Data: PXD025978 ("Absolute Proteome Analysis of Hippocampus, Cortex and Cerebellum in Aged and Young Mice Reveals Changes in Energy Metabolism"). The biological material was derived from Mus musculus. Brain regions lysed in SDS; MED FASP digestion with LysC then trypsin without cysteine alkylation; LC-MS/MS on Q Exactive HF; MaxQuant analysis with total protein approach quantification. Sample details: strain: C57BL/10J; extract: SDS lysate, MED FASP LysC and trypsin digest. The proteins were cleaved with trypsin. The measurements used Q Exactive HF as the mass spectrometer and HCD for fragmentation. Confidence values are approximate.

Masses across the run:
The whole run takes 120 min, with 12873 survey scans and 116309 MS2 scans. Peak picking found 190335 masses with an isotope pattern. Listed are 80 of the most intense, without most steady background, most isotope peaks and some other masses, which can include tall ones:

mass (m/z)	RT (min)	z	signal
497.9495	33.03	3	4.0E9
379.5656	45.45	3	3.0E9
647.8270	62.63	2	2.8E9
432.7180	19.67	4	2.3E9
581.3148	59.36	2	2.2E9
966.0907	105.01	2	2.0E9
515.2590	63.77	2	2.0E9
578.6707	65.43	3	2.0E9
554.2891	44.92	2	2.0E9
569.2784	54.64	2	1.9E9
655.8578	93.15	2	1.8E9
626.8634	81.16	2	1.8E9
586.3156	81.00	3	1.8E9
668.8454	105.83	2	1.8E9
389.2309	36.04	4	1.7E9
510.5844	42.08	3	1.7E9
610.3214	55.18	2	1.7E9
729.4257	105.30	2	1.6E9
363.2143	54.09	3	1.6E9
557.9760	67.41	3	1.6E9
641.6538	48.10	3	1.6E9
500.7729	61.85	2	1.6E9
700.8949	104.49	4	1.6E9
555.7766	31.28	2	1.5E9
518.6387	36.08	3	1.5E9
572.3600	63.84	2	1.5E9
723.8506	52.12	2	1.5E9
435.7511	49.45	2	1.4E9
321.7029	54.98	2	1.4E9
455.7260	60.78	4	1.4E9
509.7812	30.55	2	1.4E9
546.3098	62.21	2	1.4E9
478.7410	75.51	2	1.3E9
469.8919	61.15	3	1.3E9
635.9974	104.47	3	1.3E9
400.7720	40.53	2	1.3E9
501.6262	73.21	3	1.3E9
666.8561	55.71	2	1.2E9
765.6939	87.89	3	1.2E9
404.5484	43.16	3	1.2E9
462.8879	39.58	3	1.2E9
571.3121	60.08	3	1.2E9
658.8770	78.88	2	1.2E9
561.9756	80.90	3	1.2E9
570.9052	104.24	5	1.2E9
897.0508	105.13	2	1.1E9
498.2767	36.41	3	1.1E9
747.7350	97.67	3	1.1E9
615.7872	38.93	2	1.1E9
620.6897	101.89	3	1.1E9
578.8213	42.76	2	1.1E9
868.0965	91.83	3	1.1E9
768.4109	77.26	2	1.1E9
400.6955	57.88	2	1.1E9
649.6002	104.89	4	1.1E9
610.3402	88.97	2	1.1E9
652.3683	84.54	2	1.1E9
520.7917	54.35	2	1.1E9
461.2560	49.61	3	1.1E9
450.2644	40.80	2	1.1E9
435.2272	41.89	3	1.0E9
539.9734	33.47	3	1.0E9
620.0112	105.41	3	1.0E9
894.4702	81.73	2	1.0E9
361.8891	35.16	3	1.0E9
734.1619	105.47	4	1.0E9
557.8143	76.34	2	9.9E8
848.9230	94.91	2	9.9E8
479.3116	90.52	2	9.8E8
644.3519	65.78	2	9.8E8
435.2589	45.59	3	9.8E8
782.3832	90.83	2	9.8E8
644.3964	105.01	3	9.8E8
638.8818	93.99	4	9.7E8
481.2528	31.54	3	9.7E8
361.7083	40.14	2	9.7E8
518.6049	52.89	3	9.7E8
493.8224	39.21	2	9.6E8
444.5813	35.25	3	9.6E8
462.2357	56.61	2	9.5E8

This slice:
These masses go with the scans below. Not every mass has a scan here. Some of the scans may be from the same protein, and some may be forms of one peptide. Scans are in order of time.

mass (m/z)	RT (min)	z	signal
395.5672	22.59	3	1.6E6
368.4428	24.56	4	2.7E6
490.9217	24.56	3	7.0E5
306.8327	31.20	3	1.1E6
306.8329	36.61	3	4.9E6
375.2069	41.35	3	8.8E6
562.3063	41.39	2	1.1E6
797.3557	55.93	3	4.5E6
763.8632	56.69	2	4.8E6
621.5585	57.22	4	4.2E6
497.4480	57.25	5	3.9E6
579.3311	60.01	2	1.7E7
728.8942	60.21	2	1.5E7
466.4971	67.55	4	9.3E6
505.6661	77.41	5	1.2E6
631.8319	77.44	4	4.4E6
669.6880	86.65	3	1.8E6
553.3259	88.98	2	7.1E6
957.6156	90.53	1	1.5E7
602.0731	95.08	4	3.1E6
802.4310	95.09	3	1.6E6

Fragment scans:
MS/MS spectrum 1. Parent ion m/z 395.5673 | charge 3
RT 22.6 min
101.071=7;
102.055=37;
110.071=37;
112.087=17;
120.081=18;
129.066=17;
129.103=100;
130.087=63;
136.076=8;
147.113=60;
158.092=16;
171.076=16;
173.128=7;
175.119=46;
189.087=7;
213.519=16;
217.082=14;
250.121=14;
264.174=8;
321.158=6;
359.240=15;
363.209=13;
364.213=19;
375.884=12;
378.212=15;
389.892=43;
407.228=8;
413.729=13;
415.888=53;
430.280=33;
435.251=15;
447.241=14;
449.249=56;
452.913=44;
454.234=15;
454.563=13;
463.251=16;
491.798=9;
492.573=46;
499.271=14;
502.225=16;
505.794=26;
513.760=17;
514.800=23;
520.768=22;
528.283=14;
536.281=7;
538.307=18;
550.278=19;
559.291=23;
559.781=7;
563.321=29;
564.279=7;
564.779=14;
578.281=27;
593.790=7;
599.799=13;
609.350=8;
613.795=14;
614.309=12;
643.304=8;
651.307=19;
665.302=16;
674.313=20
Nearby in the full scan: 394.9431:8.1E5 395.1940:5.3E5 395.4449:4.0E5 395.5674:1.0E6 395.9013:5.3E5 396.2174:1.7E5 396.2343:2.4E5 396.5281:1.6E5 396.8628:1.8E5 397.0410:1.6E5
Fragment matches: 175.119 [y1], 359.240 [y3], 430.280 [y4], 514.800 [y9(2+)], 378.212 [b6(2+)], 413.729 [b7(2+)], 449.249 [b8(2+)], 505.794 [b9(2+)], 158.092 [y1-17], 538.307 [b4-17], 609.350 [b5-17], 389.892 [prec-17(3+)], 102.055 [Imm-E], 112.087 [Imm-R-17]
Candidates:
#1 RLREAEAALR [99%]
From: Pleckstrin homology domain-containing family D member 1 (Plekhd1, B2RPU2)

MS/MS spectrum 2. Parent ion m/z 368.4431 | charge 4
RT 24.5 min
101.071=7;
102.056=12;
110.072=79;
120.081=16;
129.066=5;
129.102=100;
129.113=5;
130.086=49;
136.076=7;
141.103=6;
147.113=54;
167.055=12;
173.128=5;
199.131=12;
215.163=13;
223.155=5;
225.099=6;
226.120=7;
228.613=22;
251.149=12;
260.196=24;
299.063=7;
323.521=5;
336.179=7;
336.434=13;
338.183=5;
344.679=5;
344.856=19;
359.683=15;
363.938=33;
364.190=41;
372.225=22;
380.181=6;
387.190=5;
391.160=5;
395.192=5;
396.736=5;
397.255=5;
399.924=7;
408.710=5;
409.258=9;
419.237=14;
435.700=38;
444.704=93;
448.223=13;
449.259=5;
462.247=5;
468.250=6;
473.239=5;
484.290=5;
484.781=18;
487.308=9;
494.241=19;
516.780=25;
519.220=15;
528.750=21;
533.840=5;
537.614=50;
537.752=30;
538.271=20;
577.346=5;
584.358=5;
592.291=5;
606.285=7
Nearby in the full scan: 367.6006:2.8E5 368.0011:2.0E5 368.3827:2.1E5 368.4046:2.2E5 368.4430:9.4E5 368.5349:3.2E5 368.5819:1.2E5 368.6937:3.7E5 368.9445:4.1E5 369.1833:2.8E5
Fragment matches: 147.113 [y1], 260.196 [y2], 397.255 [y3], 199.131 [y3(2+)], 484.290 [y4], 336.179 [y11(4+)], 387.190 [b6(2+)], 444.704 [b7(2+)], 494.241 [b8(2+)], 537.752 [b9(2+)], 606.285 [b10(2+)], 129.102 [y1-18], 130.086 [y1-17], 435.700 [b7-18(2+)], 528.750 [b9-18(2+)], 102.056 [a1], 363.938 [prec-18(4+)], 364.190 [prec-17(4+)], 223.155 [int. HL-28], 225.099 [int. SH], 251.149 [int. HL], 338.183 [int. SHL], 110.072 [Imm-H], 129.113 [Imm-R]
Candidates:
#1 EERMRADVSHLK [99%]
From: Pleckstrin homology domain-containing family D member 1 (Plekhd1, B2RPU2)

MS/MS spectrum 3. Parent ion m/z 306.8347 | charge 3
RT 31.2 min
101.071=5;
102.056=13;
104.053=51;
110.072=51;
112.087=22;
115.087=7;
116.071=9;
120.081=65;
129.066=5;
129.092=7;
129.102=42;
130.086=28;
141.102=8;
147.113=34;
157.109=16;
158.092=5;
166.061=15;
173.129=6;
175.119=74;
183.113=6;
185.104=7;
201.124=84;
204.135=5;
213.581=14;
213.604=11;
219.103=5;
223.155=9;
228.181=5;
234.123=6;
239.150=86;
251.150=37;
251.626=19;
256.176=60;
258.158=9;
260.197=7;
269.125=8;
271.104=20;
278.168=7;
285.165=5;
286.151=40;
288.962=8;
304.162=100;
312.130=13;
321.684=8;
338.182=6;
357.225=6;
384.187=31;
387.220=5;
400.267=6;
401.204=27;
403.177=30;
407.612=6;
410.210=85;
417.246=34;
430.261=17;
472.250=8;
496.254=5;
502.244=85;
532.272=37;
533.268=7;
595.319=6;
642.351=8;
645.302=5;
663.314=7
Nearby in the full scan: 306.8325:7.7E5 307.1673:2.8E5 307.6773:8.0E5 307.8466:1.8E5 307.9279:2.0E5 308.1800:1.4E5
Fragment matches: 175.119 [y1], 304.162 [y2], 417.246 [y3], 532.272 [y4], 663.314 [y5], 410.210 [y6(2+)], 256.176 [b2], 387.220 [b3], 502.244 [b4], 251.626 [b4(2+)], 157.109 [y1-18], 158.092 [y1-17], 286.151 [y2-18], 645.302 [y5-18], 401.204 [y6-18(2+)], 239.150 [b2-17], 120.081 [b2-17(2+)], 228.181 [a2], 403.177 [int. RMD], 102.056 [Imm-E], 104.053 [Imm-M], 112.087 [Imm-R-17]
Candidates:
#1 VRMDLER [90%]
From: Pleckstrin homology domain-containing family D member 1 (Plekhd1, B2RPU2) (or a close relative)

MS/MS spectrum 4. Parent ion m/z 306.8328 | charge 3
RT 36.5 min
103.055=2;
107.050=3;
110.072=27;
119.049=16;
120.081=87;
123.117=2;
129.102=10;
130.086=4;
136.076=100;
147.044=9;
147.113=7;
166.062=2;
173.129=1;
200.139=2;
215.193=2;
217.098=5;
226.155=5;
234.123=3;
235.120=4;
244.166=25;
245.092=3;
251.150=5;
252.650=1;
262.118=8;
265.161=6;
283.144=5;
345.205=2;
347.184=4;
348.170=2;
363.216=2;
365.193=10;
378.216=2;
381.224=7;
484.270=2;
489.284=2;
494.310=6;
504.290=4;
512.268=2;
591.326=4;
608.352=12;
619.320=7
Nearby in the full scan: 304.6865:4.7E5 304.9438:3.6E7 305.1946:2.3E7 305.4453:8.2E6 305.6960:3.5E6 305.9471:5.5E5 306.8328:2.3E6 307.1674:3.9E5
Fragment matches: 147.113 [y1], 244.166 [y2], 381.224 [y3], 494.310 [y4], 608.352 [y5], 378.216 [y6(2+)], 129.102 [y1-18], 130.086 [y1-17], 226.155 [y2-18], 363.216 [y3-18], 591.326 [y5-17], 283.144 [a2], 234.123 [int. FN-28], 235.120 [int. HP], 251.150 [int. IH], 262.118 [int. FN], 365.193 [int. NIH], 110.072 [Imm-H], 120.081 [Imm-F], 136.076 [Imm-Y]
Candidates:
#1 YFNIHPK [99%]
From: Pleckstrin homology domain-containing family D member 1 (Plekhd1, B2RPU2)

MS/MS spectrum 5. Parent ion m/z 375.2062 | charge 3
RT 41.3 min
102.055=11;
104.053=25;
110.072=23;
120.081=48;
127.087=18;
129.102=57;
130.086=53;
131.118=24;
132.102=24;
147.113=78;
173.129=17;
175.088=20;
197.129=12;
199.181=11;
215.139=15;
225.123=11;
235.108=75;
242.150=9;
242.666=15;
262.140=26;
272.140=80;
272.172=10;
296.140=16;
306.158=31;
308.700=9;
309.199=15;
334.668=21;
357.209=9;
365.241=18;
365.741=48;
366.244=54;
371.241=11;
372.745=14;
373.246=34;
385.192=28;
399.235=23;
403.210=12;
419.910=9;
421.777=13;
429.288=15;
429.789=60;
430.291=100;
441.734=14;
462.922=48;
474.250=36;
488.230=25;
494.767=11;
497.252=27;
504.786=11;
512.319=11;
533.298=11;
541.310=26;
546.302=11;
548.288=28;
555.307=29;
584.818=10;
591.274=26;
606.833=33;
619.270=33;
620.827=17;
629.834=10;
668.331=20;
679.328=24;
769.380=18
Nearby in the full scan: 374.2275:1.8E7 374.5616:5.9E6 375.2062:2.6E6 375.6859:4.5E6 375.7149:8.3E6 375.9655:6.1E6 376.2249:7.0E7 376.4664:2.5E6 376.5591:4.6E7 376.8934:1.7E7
Fragment matches: 272.172 [y2], 403.210 [y3], 474.250 [y4], 306.158 [y5(2+)], 668.331 [y6], 334.668 [y6(2+)], 769.380 [y7], 385.192 [y7(2+)], 441.734 [y8(2+)], 242.150 [b2], 497.252 [y9-17(2+)], 225.123 [b2-17], 104.053 [Imm-M], 110.072 [Imm-H]
Candidates:
#1 LQLTGHAMPR [99%]
From: Stromal interaction molecule 1 (Stim1, P70302)

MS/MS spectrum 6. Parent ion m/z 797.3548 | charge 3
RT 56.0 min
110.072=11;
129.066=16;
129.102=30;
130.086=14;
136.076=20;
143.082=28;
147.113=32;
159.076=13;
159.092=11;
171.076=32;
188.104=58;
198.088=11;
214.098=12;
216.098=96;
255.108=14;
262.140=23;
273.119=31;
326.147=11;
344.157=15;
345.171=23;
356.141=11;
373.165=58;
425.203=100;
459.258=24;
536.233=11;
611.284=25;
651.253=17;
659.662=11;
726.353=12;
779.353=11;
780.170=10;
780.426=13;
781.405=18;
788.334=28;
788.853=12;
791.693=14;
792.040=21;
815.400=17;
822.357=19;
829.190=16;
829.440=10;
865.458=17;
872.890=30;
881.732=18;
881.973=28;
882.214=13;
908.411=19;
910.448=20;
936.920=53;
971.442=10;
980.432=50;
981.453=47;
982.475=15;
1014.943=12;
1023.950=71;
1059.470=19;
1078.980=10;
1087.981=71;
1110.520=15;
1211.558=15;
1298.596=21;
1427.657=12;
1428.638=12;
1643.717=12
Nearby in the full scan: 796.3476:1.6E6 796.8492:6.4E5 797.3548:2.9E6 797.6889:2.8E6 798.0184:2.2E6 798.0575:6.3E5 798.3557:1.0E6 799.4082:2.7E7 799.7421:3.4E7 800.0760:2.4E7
Fragment matches: 147.113 [y1], 262.140 [y2], 781.405 [y6], 910.448 [y7], 1110.520 [y9], 1211.558 [y10], 1298.596 [y11], 1427.657 [y12], 1643.717 [y14], 822.357 [y14(2+)], 872.890 [y15(2+)], 908.411 [y16(2+)], 936.920 [y17(2+)], 980.432 [y18(2+)], 1023.950 [y19(2+)], 1059.470 [y20(2+)], 1087.981 [y21(2+)], 216.098 [b2], 273.119 [b3], 344.157 [b4], 129.102 [y1-18], 130.086 [y1-17], 971.442 [y18-18(2+)], 1014.943 [y19-18(2+)], 1078.980 [y21-18(2+)], 198.088 [b2-18], 255.108 [b3-18], 326.147 [b4-18], 188.104 [a2], 129.066 [int. GA], 159.076 [int. TG], 536.233 [int. EFCR]
Candidates:
#1 NTGASSGATSEESTEAEFCRIDK [99%]
From: Stromal interaction molecule 1 (Stim1, P70302)

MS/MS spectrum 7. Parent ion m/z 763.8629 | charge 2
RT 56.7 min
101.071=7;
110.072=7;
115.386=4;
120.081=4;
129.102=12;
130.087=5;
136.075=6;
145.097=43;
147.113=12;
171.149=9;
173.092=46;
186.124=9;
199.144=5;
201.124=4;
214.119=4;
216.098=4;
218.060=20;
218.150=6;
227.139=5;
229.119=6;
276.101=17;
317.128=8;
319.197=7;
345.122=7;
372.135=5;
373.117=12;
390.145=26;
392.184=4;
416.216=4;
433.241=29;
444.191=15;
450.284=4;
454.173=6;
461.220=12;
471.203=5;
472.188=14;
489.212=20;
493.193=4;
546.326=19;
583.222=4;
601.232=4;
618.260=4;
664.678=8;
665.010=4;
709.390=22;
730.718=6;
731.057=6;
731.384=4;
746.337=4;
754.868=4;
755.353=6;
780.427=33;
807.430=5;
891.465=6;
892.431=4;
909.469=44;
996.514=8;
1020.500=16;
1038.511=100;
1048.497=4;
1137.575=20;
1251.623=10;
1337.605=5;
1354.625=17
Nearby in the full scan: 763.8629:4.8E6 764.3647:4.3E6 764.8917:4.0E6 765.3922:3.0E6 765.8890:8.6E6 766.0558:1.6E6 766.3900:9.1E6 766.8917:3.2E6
Fragment matches: 147.113 [y1], 218.150 [y2], 319.197 [y3], 433.241 [y4], 546.326 [y5], 709.390 [y6], 780.427 [y7], 909.469 [y8], 1038.511 [y9], 1137.575 [y10], 1251.623 [y11], 1354.625 [y12], 173.092 [b2], 276.101 [b3], 390.145 [b4], 489.212 [b5], 618.260 [b6], 129.102 [y1-18], 130.087 [y1-17], 201.124 [y2-17], 416.216 [y4-17], 891.465 [y8-18], 1020.500 [y9-18], 1337.605 [y12-17], 372.135 [b4-18], 373.117 [b4-17], 471.203 [b5-18], 472.188 [b5-17], 601.232 [b6-17], 145.097 [a2], 461.220 [a5], 755.353 [prec-17(2+)], 186.124 [int. NV-28], 214.119 [int. NV], 216.098 [int. NT], 218.060 [int. CN], 229.119 [int. VE], 317.128 [int. CNV], 493.193 [int. EEAY], 136.075 [Imm-Y]
Candidates:
#1 TACNVEEAYINTAK [99%]
From: Ras-related protein Rab-2B (Rab2b, P59279)

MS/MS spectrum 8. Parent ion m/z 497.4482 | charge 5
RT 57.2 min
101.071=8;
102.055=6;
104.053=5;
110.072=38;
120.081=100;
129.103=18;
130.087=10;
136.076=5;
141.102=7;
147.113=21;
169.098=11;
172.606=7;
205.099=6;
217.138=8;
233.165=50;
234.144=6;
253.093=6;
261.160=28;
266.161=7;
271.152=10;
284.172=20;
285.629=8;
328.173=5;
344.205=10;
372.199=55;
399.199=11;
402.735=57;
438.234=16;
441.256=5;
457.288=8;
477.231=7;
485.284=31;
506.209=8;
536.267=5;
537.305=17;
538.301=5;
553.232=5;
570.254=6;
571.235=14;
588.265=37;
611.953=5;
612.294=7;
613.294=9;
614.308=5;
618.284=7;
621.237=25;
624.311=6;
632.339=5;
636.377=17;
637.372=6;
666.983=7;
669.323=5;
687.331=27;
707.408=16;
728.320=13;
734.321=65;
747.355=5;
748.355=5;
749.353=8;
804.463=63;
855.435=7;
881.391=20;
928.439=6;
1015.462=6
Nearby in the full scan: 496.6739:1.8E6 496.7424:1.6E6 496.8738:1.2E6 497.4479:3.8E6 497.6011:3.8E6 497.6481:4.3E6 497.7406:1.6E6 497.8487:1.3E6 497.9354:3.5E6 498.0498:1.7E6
Fragment matches: 147.113 [y1], 284.172 [y2], 399.199 [y3], 613.294 [y5], 728.320 [y6], 928.439 [y8], 1015.462 [y9], 666.983 [y18(3+)], 271.152 [b2], 372.199 [b3], 485.284 [b4], 624.311 [b17(3+)], 129.103 [y1-18], 130.087 [y1-17], 266.161 [y2-18], 344.205 [a3], 457.288 [a4], 110.072 [Imm-H], 120.081 [Imm-F]
Candidates:
#1 RNTLFGTFHVAHSSSLDDVDHK [99%]
From: Stromal interaction molecule 1 (Stim1, P70302)

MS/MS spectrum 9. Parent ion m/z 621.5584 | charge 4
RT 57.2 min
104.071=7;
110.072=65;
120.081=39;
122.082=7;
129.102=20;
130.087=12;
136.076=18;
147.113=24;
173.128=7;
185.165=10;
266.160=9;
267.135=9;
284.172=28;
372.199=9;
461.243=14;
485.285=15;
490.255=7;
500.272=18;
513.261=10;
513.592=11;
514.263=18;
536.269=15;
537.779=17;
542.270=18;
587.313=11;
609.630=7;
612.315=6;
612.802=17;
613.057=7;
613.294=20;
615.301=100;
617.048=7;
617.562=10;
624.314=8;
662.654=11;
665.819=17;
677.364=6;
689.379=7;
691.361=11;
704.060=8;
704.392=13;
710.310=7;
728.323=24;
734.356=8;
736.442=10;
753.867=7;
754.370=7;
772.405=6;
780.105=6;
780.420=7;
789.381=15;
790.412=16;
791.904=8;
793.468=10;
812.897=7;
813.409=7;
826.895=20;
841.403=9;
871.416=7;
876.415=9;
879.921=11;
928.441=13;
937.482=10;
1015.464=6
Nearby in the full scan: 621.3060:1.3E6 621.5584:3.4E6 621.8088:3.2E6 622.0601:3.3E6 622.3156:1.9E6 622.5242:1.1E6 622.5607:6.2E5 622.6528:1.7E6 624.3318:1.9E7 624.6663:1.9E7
Same neutral mass as scan 8, in a different charge state and at about the same time. Shared peaks include scan 8's b4, b17(3+), y1, y2, y5, y6, y8 and y9.
Fragment matches: 147.113 [y1], 284.172 [y2], 613.294 [y5], 728.323 [y6], 841.403 [y7], 928.441 [y8], 1015.464 [y9], 372.199 [b3], 485.285 [b4], 689.379 [b6], 790.412 [b7], 937.482 [b8], 537.779 [b9(2+)], 587.313 [b10(2+)], 691.361 [b12(2+)], 461.243 [b12(3+)], 490.255 [b13(3+)], 624.314 [b17(3+)], 662.654 [b18(3+)], 129.102 [y1-18], 130.087 [y1-17], 266.160 [y2-18], 710.310 [y6-18], 772.405 [b7-18], 812.897 [b15-18(2+)], 617.048 [prec-18(4+)], 110.072 [Imm-H], 120.081 [Imm-F]
Candidates:
#1 RNTLFGTFHVAHSSSLDDVDHK [99%]
From: Stromal interaction molecule 1 (Stim1, P70302)

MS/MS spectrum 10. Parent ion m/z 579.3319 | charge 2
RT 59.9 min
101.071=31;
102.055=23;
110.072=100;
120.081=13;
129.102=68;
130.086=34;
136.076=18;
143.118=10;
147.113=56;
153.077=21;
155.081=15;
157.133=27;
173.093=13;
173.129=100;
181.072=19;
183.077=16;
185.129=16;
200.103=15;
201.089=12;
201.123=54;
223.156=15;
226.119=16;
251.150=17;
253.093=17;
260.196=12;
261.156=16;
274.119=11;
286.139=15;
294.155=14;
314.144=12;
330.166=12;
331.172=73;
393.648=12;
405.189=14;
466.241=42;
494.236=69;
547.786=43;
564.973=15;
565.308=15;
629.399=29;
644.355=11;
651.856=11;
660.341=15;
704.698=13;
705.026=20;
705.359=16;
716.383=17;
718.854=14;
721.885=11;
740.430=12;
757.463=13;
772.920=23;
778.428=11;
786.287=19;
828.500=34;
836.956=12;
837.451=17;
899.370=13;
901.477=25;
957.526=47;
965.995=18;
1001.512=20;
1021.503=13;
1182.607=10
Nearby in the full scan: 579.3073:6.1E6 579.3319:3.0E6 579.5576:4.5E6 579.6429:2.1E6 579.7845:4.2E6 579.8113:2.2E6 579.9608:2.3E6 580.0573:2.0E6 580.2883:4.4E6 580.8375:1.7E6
Fragment matches: 147.113 [y1], 629.399 [y6], 757.463 [y7], 828.500 [y8], 201.123 [b2], 330.166 [b3], 129.102 [y1-18], 130.086 [y1-17], 740.430 [y7-17], 173.129 [a2], 101.071 [Imm-Q], 102.055 [Imm-E]
Candidates:
#1 SLEAQGLQLAK [98%]
From: Pleckstrin homology domain-containing family D member 1 (Plekhd1, B2RPU2)

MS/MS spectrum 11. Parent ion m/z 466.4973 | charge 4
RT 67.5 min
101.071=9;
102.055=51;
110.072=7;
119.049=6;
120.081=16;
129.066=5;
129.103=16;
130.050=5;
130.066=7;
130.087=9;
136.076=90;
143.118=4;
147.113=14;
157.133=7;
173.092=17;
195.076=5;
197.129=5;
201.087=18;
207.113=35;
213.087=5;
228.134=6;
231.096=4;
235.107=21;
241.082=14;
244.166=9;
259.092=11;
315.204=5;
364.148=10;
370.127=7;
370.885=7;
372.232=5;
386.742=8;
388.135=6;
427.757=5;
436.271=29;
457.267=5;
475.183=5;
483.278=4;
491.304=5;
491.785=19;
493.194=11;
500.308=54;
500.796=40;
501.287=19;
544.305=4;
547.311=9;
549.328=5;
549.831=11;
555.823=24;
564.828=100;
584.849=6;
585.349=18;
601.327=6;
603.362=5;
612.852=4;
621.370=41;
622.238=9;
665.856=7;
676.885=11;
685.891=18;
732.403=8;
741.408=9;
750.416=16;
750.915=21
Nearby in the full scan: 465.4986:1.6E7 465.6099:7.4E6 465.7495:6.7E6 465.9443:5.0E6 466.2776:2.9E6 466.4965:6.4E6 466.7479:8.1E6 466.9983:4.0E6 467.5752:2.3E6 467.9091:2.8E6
Fragment matches: 147.113 [y1], 386.742 [y6(2+)], 500.308 [y8(2+)], 564.828 [y9(2+)], 621.370 [y10(2+)], 685.891 [y11(2+)], 750.416 [y12(2+)], 235.107 [b2], 364.148 [b3], 493.194 [b4], 622.238 [b5], 129.103 [y1-18], 130.087 [y1-17], 491.304 [y8-18(2+)], 555.823 [y9-18(2+)], 612.852 [y10-17(2+)], 676.885 [y11-18(2+)], 741.408 [y12-18(2+)], 475.183 [b4-18], 207.113 [a2], 173.092 [int. AE-28], 201.087 [int. AE], 228.134 [int. QV], 231.096 [int. EE-28], 241.082 [int. EE-18], 259.092 [int. EE], 370.127 [int. EEE-18], 388.135 [int. EEE], 101.071 [Imm-Q], 102.055 [Imm-E], 136.076 [Imm-Y], 750.915 [y12(2+) isotope]
Candidates:
#1 YAEEELEQVREALRK [99%]
From: Stromal interaction molecule 1 (Stim1, P70302)

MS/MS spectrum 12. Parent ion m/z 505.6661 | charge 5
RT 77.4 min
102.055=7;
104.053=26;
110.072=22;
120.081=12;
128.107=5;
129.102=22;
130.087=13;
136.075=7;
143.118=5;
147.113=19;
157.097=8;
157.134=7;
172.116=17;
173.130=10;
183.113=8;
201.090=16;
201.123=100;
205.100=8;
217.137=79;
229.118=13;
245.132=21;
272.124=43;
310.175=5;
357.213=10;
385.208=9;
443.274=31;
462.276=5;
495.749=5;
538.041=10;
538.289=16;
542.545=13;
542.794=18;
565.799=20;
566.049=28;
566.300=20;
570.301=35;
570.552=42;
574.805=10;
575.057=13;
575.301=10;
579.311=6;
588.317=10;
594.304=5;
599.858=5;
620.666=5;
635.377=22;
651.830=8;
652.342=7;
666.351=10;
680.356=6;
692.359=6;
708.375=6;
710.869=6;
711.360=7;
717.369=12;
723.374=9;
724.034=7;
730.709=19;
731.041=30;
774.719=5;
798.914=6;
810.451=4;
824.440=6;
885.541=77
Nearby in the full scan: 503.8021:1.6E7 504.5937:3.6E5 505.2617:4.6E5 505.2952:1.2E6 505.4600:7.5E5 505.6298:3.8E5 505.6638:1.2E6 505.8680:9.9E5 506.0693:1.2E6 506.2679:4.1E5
Fragment matches: 147.113 [y1], 810.451 [y6], 462.276 [y7(2+)], 588.317 [y9(2+)], 620.666 [y15(3+)], 666.351 [y16(3+)], 229.118 [b2], 129.102 [y1-18], 130.087 [y1-17], 579.311 [y9-18(2+)], 201.123 [a2], 102.055 [Imm-E], 110.072 [Imm-H]
Candidates:
#1 DLEGLHRAEQSLHDLQERLHK [90%]
From: Stromal interaction molecule 1 (Stim1, P70302)

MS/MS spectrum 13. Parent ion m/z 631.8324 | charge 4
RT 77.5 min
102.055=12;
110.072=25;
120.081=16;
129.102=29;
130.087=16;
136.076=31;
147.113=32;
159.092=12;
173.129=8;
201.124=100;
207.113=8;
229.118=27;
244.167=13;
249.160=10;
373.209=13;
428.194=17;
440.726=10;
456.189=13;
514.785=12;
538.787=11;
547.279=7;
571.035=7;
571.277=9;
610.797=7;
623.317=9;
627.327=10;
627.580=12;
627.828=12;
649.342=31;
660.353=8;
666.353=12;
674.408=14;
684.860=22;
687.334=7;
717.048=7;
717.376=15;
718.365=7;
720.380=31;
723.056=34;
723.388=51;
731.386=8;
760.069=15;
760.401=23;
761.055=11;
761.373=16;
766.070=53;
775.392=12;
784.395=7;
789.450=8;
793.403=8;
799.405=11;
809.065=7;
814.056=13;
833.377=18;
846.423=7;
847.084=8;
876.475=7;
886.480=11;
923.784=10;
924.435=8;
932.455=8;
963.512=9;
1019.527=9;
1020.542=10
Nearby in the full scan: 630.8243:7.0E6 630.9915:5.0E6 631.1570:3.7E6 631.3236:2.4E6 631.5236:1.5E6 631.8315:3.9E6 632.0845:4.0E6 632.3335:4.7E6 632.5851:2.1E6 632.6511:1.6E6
Same neutral mass as scan 12, in a different charge state and at about the same time. Shared peaks include that scan's b2, y1 and y16(3+).
Fragment matches: 147.113 [y1], 666.353 [y16(3+)], 723.056 [y18(3+)], 766.070 [y19(3+)], 229.118 [b2], 793.403 [b20(3+)], 129.102 [y1-18], 130.087 [y1-17], 201.124 [a2], 627.327 [prec-18(4+)], 627.580 [prec-17(4+)], 102.055 [Imm-E], 110.072 [Imm-H], 627.828 [prec-17(4+) isotope], 723.388 [y18(3+) isotope]
Candidates:
#1 DLEGLHRAEQSLHDLQERLHK [60%]
From: Stromal interaction molecule 1 (Stim1, P70302), if the peptide is right

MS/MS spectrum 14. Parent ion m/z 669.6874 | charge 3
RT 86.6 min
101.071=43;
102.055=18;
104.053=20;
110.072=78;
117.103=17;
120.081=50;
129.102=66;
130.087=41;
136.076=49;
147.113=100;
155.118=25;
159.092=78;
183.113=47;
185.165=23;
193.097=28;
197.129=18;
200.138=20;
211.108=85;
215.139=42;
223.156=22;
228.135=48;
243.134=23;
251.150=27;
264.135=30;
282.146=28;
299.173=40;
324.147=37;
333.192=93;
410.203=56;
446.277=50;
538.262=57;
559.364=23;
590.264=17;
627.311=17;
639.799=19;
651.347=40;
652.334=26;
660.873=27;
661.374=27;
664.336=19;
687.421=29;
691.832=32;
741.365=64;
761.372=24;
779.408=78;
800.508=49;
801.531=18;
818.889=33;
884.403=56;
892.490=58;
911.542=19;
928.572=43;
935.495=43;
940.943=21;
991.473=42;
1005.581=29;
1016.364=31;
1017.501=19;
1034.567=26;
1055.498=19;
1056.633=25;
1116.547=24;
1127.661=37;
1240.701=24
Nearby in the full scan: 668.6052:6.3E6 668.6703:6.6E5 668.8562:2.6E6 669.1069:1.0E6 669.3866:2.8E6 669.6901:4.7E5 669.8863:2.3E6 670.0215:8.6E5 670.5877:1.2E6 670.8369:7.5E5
Fragment matches: 147.113 [y1], 935.495 [y16(2+)], 251.150 [b2], 129.102 [y1-18], 130.087 [y1-17], 223.156 [a2], 101.071 [Imm-Q], 102.055 [Imm-E], 110.072 [Imm-H]
Candidates:
#1 HLTESLQHTLEELSIEK [55%]
#2 LAADLYNIKQTQDEEKK [5%]
The evidence is split between these peptides.
From: Pleckstrin homology domain-containing family D member 1 (Plekhd1, B2RPU2), if the peptide is right

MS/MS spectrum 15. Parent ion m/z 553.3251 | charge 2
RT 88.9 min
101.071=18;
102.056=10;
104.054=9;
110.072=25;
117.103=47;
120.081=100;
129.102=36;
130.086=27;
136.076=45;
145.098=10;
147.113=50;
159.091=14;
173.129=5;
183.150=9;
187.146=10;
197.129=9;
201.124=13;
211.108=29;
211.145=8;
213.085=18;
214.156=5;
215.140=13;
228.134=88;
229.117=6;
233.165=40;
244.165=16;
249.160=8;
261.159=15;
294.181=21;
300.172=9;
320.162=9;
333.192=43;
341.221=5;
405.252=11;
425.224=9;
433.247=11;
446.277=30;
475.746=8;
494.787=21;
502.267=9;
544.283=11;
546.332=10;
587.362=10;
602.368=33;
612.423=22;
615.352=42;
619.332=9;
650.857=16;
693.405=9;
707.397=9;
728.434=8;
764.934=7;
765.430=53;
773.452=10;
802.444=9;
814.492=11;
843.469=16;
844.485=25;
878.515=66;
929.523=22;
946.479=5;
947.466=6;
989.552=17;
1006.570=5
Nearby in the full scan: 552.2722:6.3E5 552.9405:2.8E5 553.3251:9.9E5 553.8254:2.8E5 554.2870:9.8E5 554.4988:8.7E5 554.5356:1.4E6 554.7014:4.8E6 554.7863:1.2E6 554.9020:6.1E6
Fragment matches: 147.113 [y1], 333.192 [y2], 446.277 [y3], 602.368 [y5], 765.430 [y6], 878.515 [y7], 1006.570 [y8], 228.134 [b2], 341.221 [b3], 773.452 [b7], 129.102 [y1-18], 130.086 [y1-17], 989.552 [y8-17], 211.108 [b2-17], 544.283 [b5-17], 300.172 [int. LW], 320.162 [int. YGV], 433.247 [int. LYGV], 101.071 [Imm-Q], 136.076 [Imm-Y], 159.091 [Imm-W]
Candidates:
#1 VQLYGVLWK [99%]
From: Pleckstrin homology domain-containing family D member 1 (Plekhd1, B2RPU2)

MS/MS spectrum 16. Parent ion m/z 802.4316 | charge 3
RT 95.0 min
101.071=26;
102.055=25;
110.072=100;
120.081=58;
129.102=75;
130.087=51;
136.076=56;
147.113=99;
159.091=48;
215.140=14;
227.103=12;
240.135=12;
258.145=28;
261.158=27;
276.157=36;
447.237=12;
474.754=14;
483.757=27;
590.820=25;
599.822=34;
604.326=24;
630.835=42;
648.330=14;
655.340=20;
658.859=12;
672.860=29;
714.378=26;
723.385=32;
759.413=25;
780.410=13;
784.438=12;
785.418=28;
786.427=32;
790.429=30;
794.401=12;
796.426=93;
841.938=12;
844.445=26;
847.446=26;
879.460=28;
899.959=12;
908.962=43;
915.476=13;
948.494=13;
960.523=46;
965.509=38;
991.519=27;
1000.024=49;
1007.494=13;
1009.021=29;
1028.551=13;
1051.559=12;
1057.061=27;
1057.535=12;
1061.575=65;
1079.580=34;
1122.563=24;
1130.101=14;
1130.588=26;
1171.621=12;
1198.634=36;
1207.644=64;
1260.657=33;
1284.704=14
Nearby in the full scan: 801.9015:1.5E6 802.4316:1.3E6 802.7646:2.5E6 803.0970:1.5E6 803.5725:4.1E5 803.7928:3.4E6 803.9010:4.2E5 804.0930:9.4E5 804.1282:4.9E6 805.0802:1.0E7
Fragment matches: 147.113 [y1], 276.157 [y2], 847.446 [y7], 960.523 [y8], 1061.575 [y9], 1198.634 [y10], 599.822 [y10(2+)], 759.413 [y19(3+)], 879.460 [b7], 483.757 [b8(2+)], 1079.580 [b9], 1207.644 [b10], 604.326 [b10(2+)], 672.860 [b11(2+)], 723.385 [b12(2+)], 844.445 [b14(2+)], 908.962 [b15(2+)], 965.509 [b16(2+)], 1009.021 [b17(2+)], 1130.101 [b19(2+)], 129.102 [y1-18], 130.087 [y1-17], 258.145 [y2-18], 590.820 [y10-18(2+)], 655.340 [y11-17(2+)], 948.494 [b8-18], 474.754 [b8-18(2+)], 714.378 [b12-18(2+)], 899.959 [b15-18(2+)], 1000.024 [b17-18(2+)], 1057.061 [b18-17(2+)], 102.055 [a1], 215.140 [a2], 796.426 [prec-18(3+)], 101.071 [Imm-Q], 110.072 [Imm-H]
Candidates:
#1 ELRHLTESLQHTLEELSIEK [98%]
From: Pleckstrin homology domain-containing family D member 1 (Plekhd1, B2RPU2)

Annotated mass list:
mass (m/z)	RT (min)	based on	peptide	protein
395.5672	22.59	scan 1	RLREAEAALR	Plekhd1
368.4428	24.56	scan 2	EERMRADVSHLK	Plekhd1
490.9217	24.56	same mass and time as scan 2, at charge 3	EERMRADVSHLK	Plekhd1
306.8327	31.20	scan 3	VRMDLER	Plekhd1 (or a close relative)
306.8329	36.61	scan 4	YFNIHPK	Plekhd1
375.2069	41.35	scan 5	LQLTGHAMPR	Stim1
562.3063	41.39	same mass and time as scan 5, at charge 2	LQLTGHAMPR	Stim1
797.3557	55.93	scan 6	NTGASSGATSEESTEAEFCRIDK	Stim1
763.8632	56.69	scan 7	TACNVEEAYINTAK	Rab2b
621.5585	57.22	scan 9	RNTLFGTFHVAHSSSLDDVDHK	Stim1
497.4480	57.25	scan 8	RNTLFGTFHVAHSSSLDDVDHK	Stim1
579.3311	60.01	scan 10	SLEAQGLQLAK	Plekhd1
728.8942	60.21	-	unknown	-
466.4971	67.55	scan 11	YAEEELEQVREALRK	Stim1
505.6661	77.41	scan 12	DLEGLHRAEQSLHDLQERLHK	Stim1
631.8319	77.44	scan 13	DLEGLHRAEQSLHDLQERLHK (uncertain)	Stim1, if the peptide is right
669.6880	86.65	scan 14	HLTESLQHTLEELSIEK (uncertain)	Plekhd1, if the peptide is right
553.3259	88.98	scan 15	VQLYGVLWK	Plekhd1
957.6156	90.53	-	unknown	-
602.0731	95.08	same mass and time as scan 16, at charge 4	ELRHLTESLQHTLEELSIEK	Plekhd1
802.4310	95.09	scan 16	ELRHLTESLQHTLEELSIEK	Plekhd1

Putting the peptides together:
- Scans 1, 2, 3, 4, 10, 15 and 16: 7 peptides of Pleckstrin homology domain-containing family D member 1 (Plekhd1, B2RPU2). These scans cover residues 29-37, 75-81, 151-161, 235-254, 357-373 and 389-400 of its 505 residues. 1 of the peptides could also come from a close relative. Scan 14 may belong here too.
- Scans 5, 6, 8, 9, 11 and 12: 5 peptides of Stromal interaction molecule 1 (Stim1, P70302). These scans cover residues 31-53, 157-166, 247-267, 316-330 and 387-408 of its 685 residues. Scan 13 may belong here too.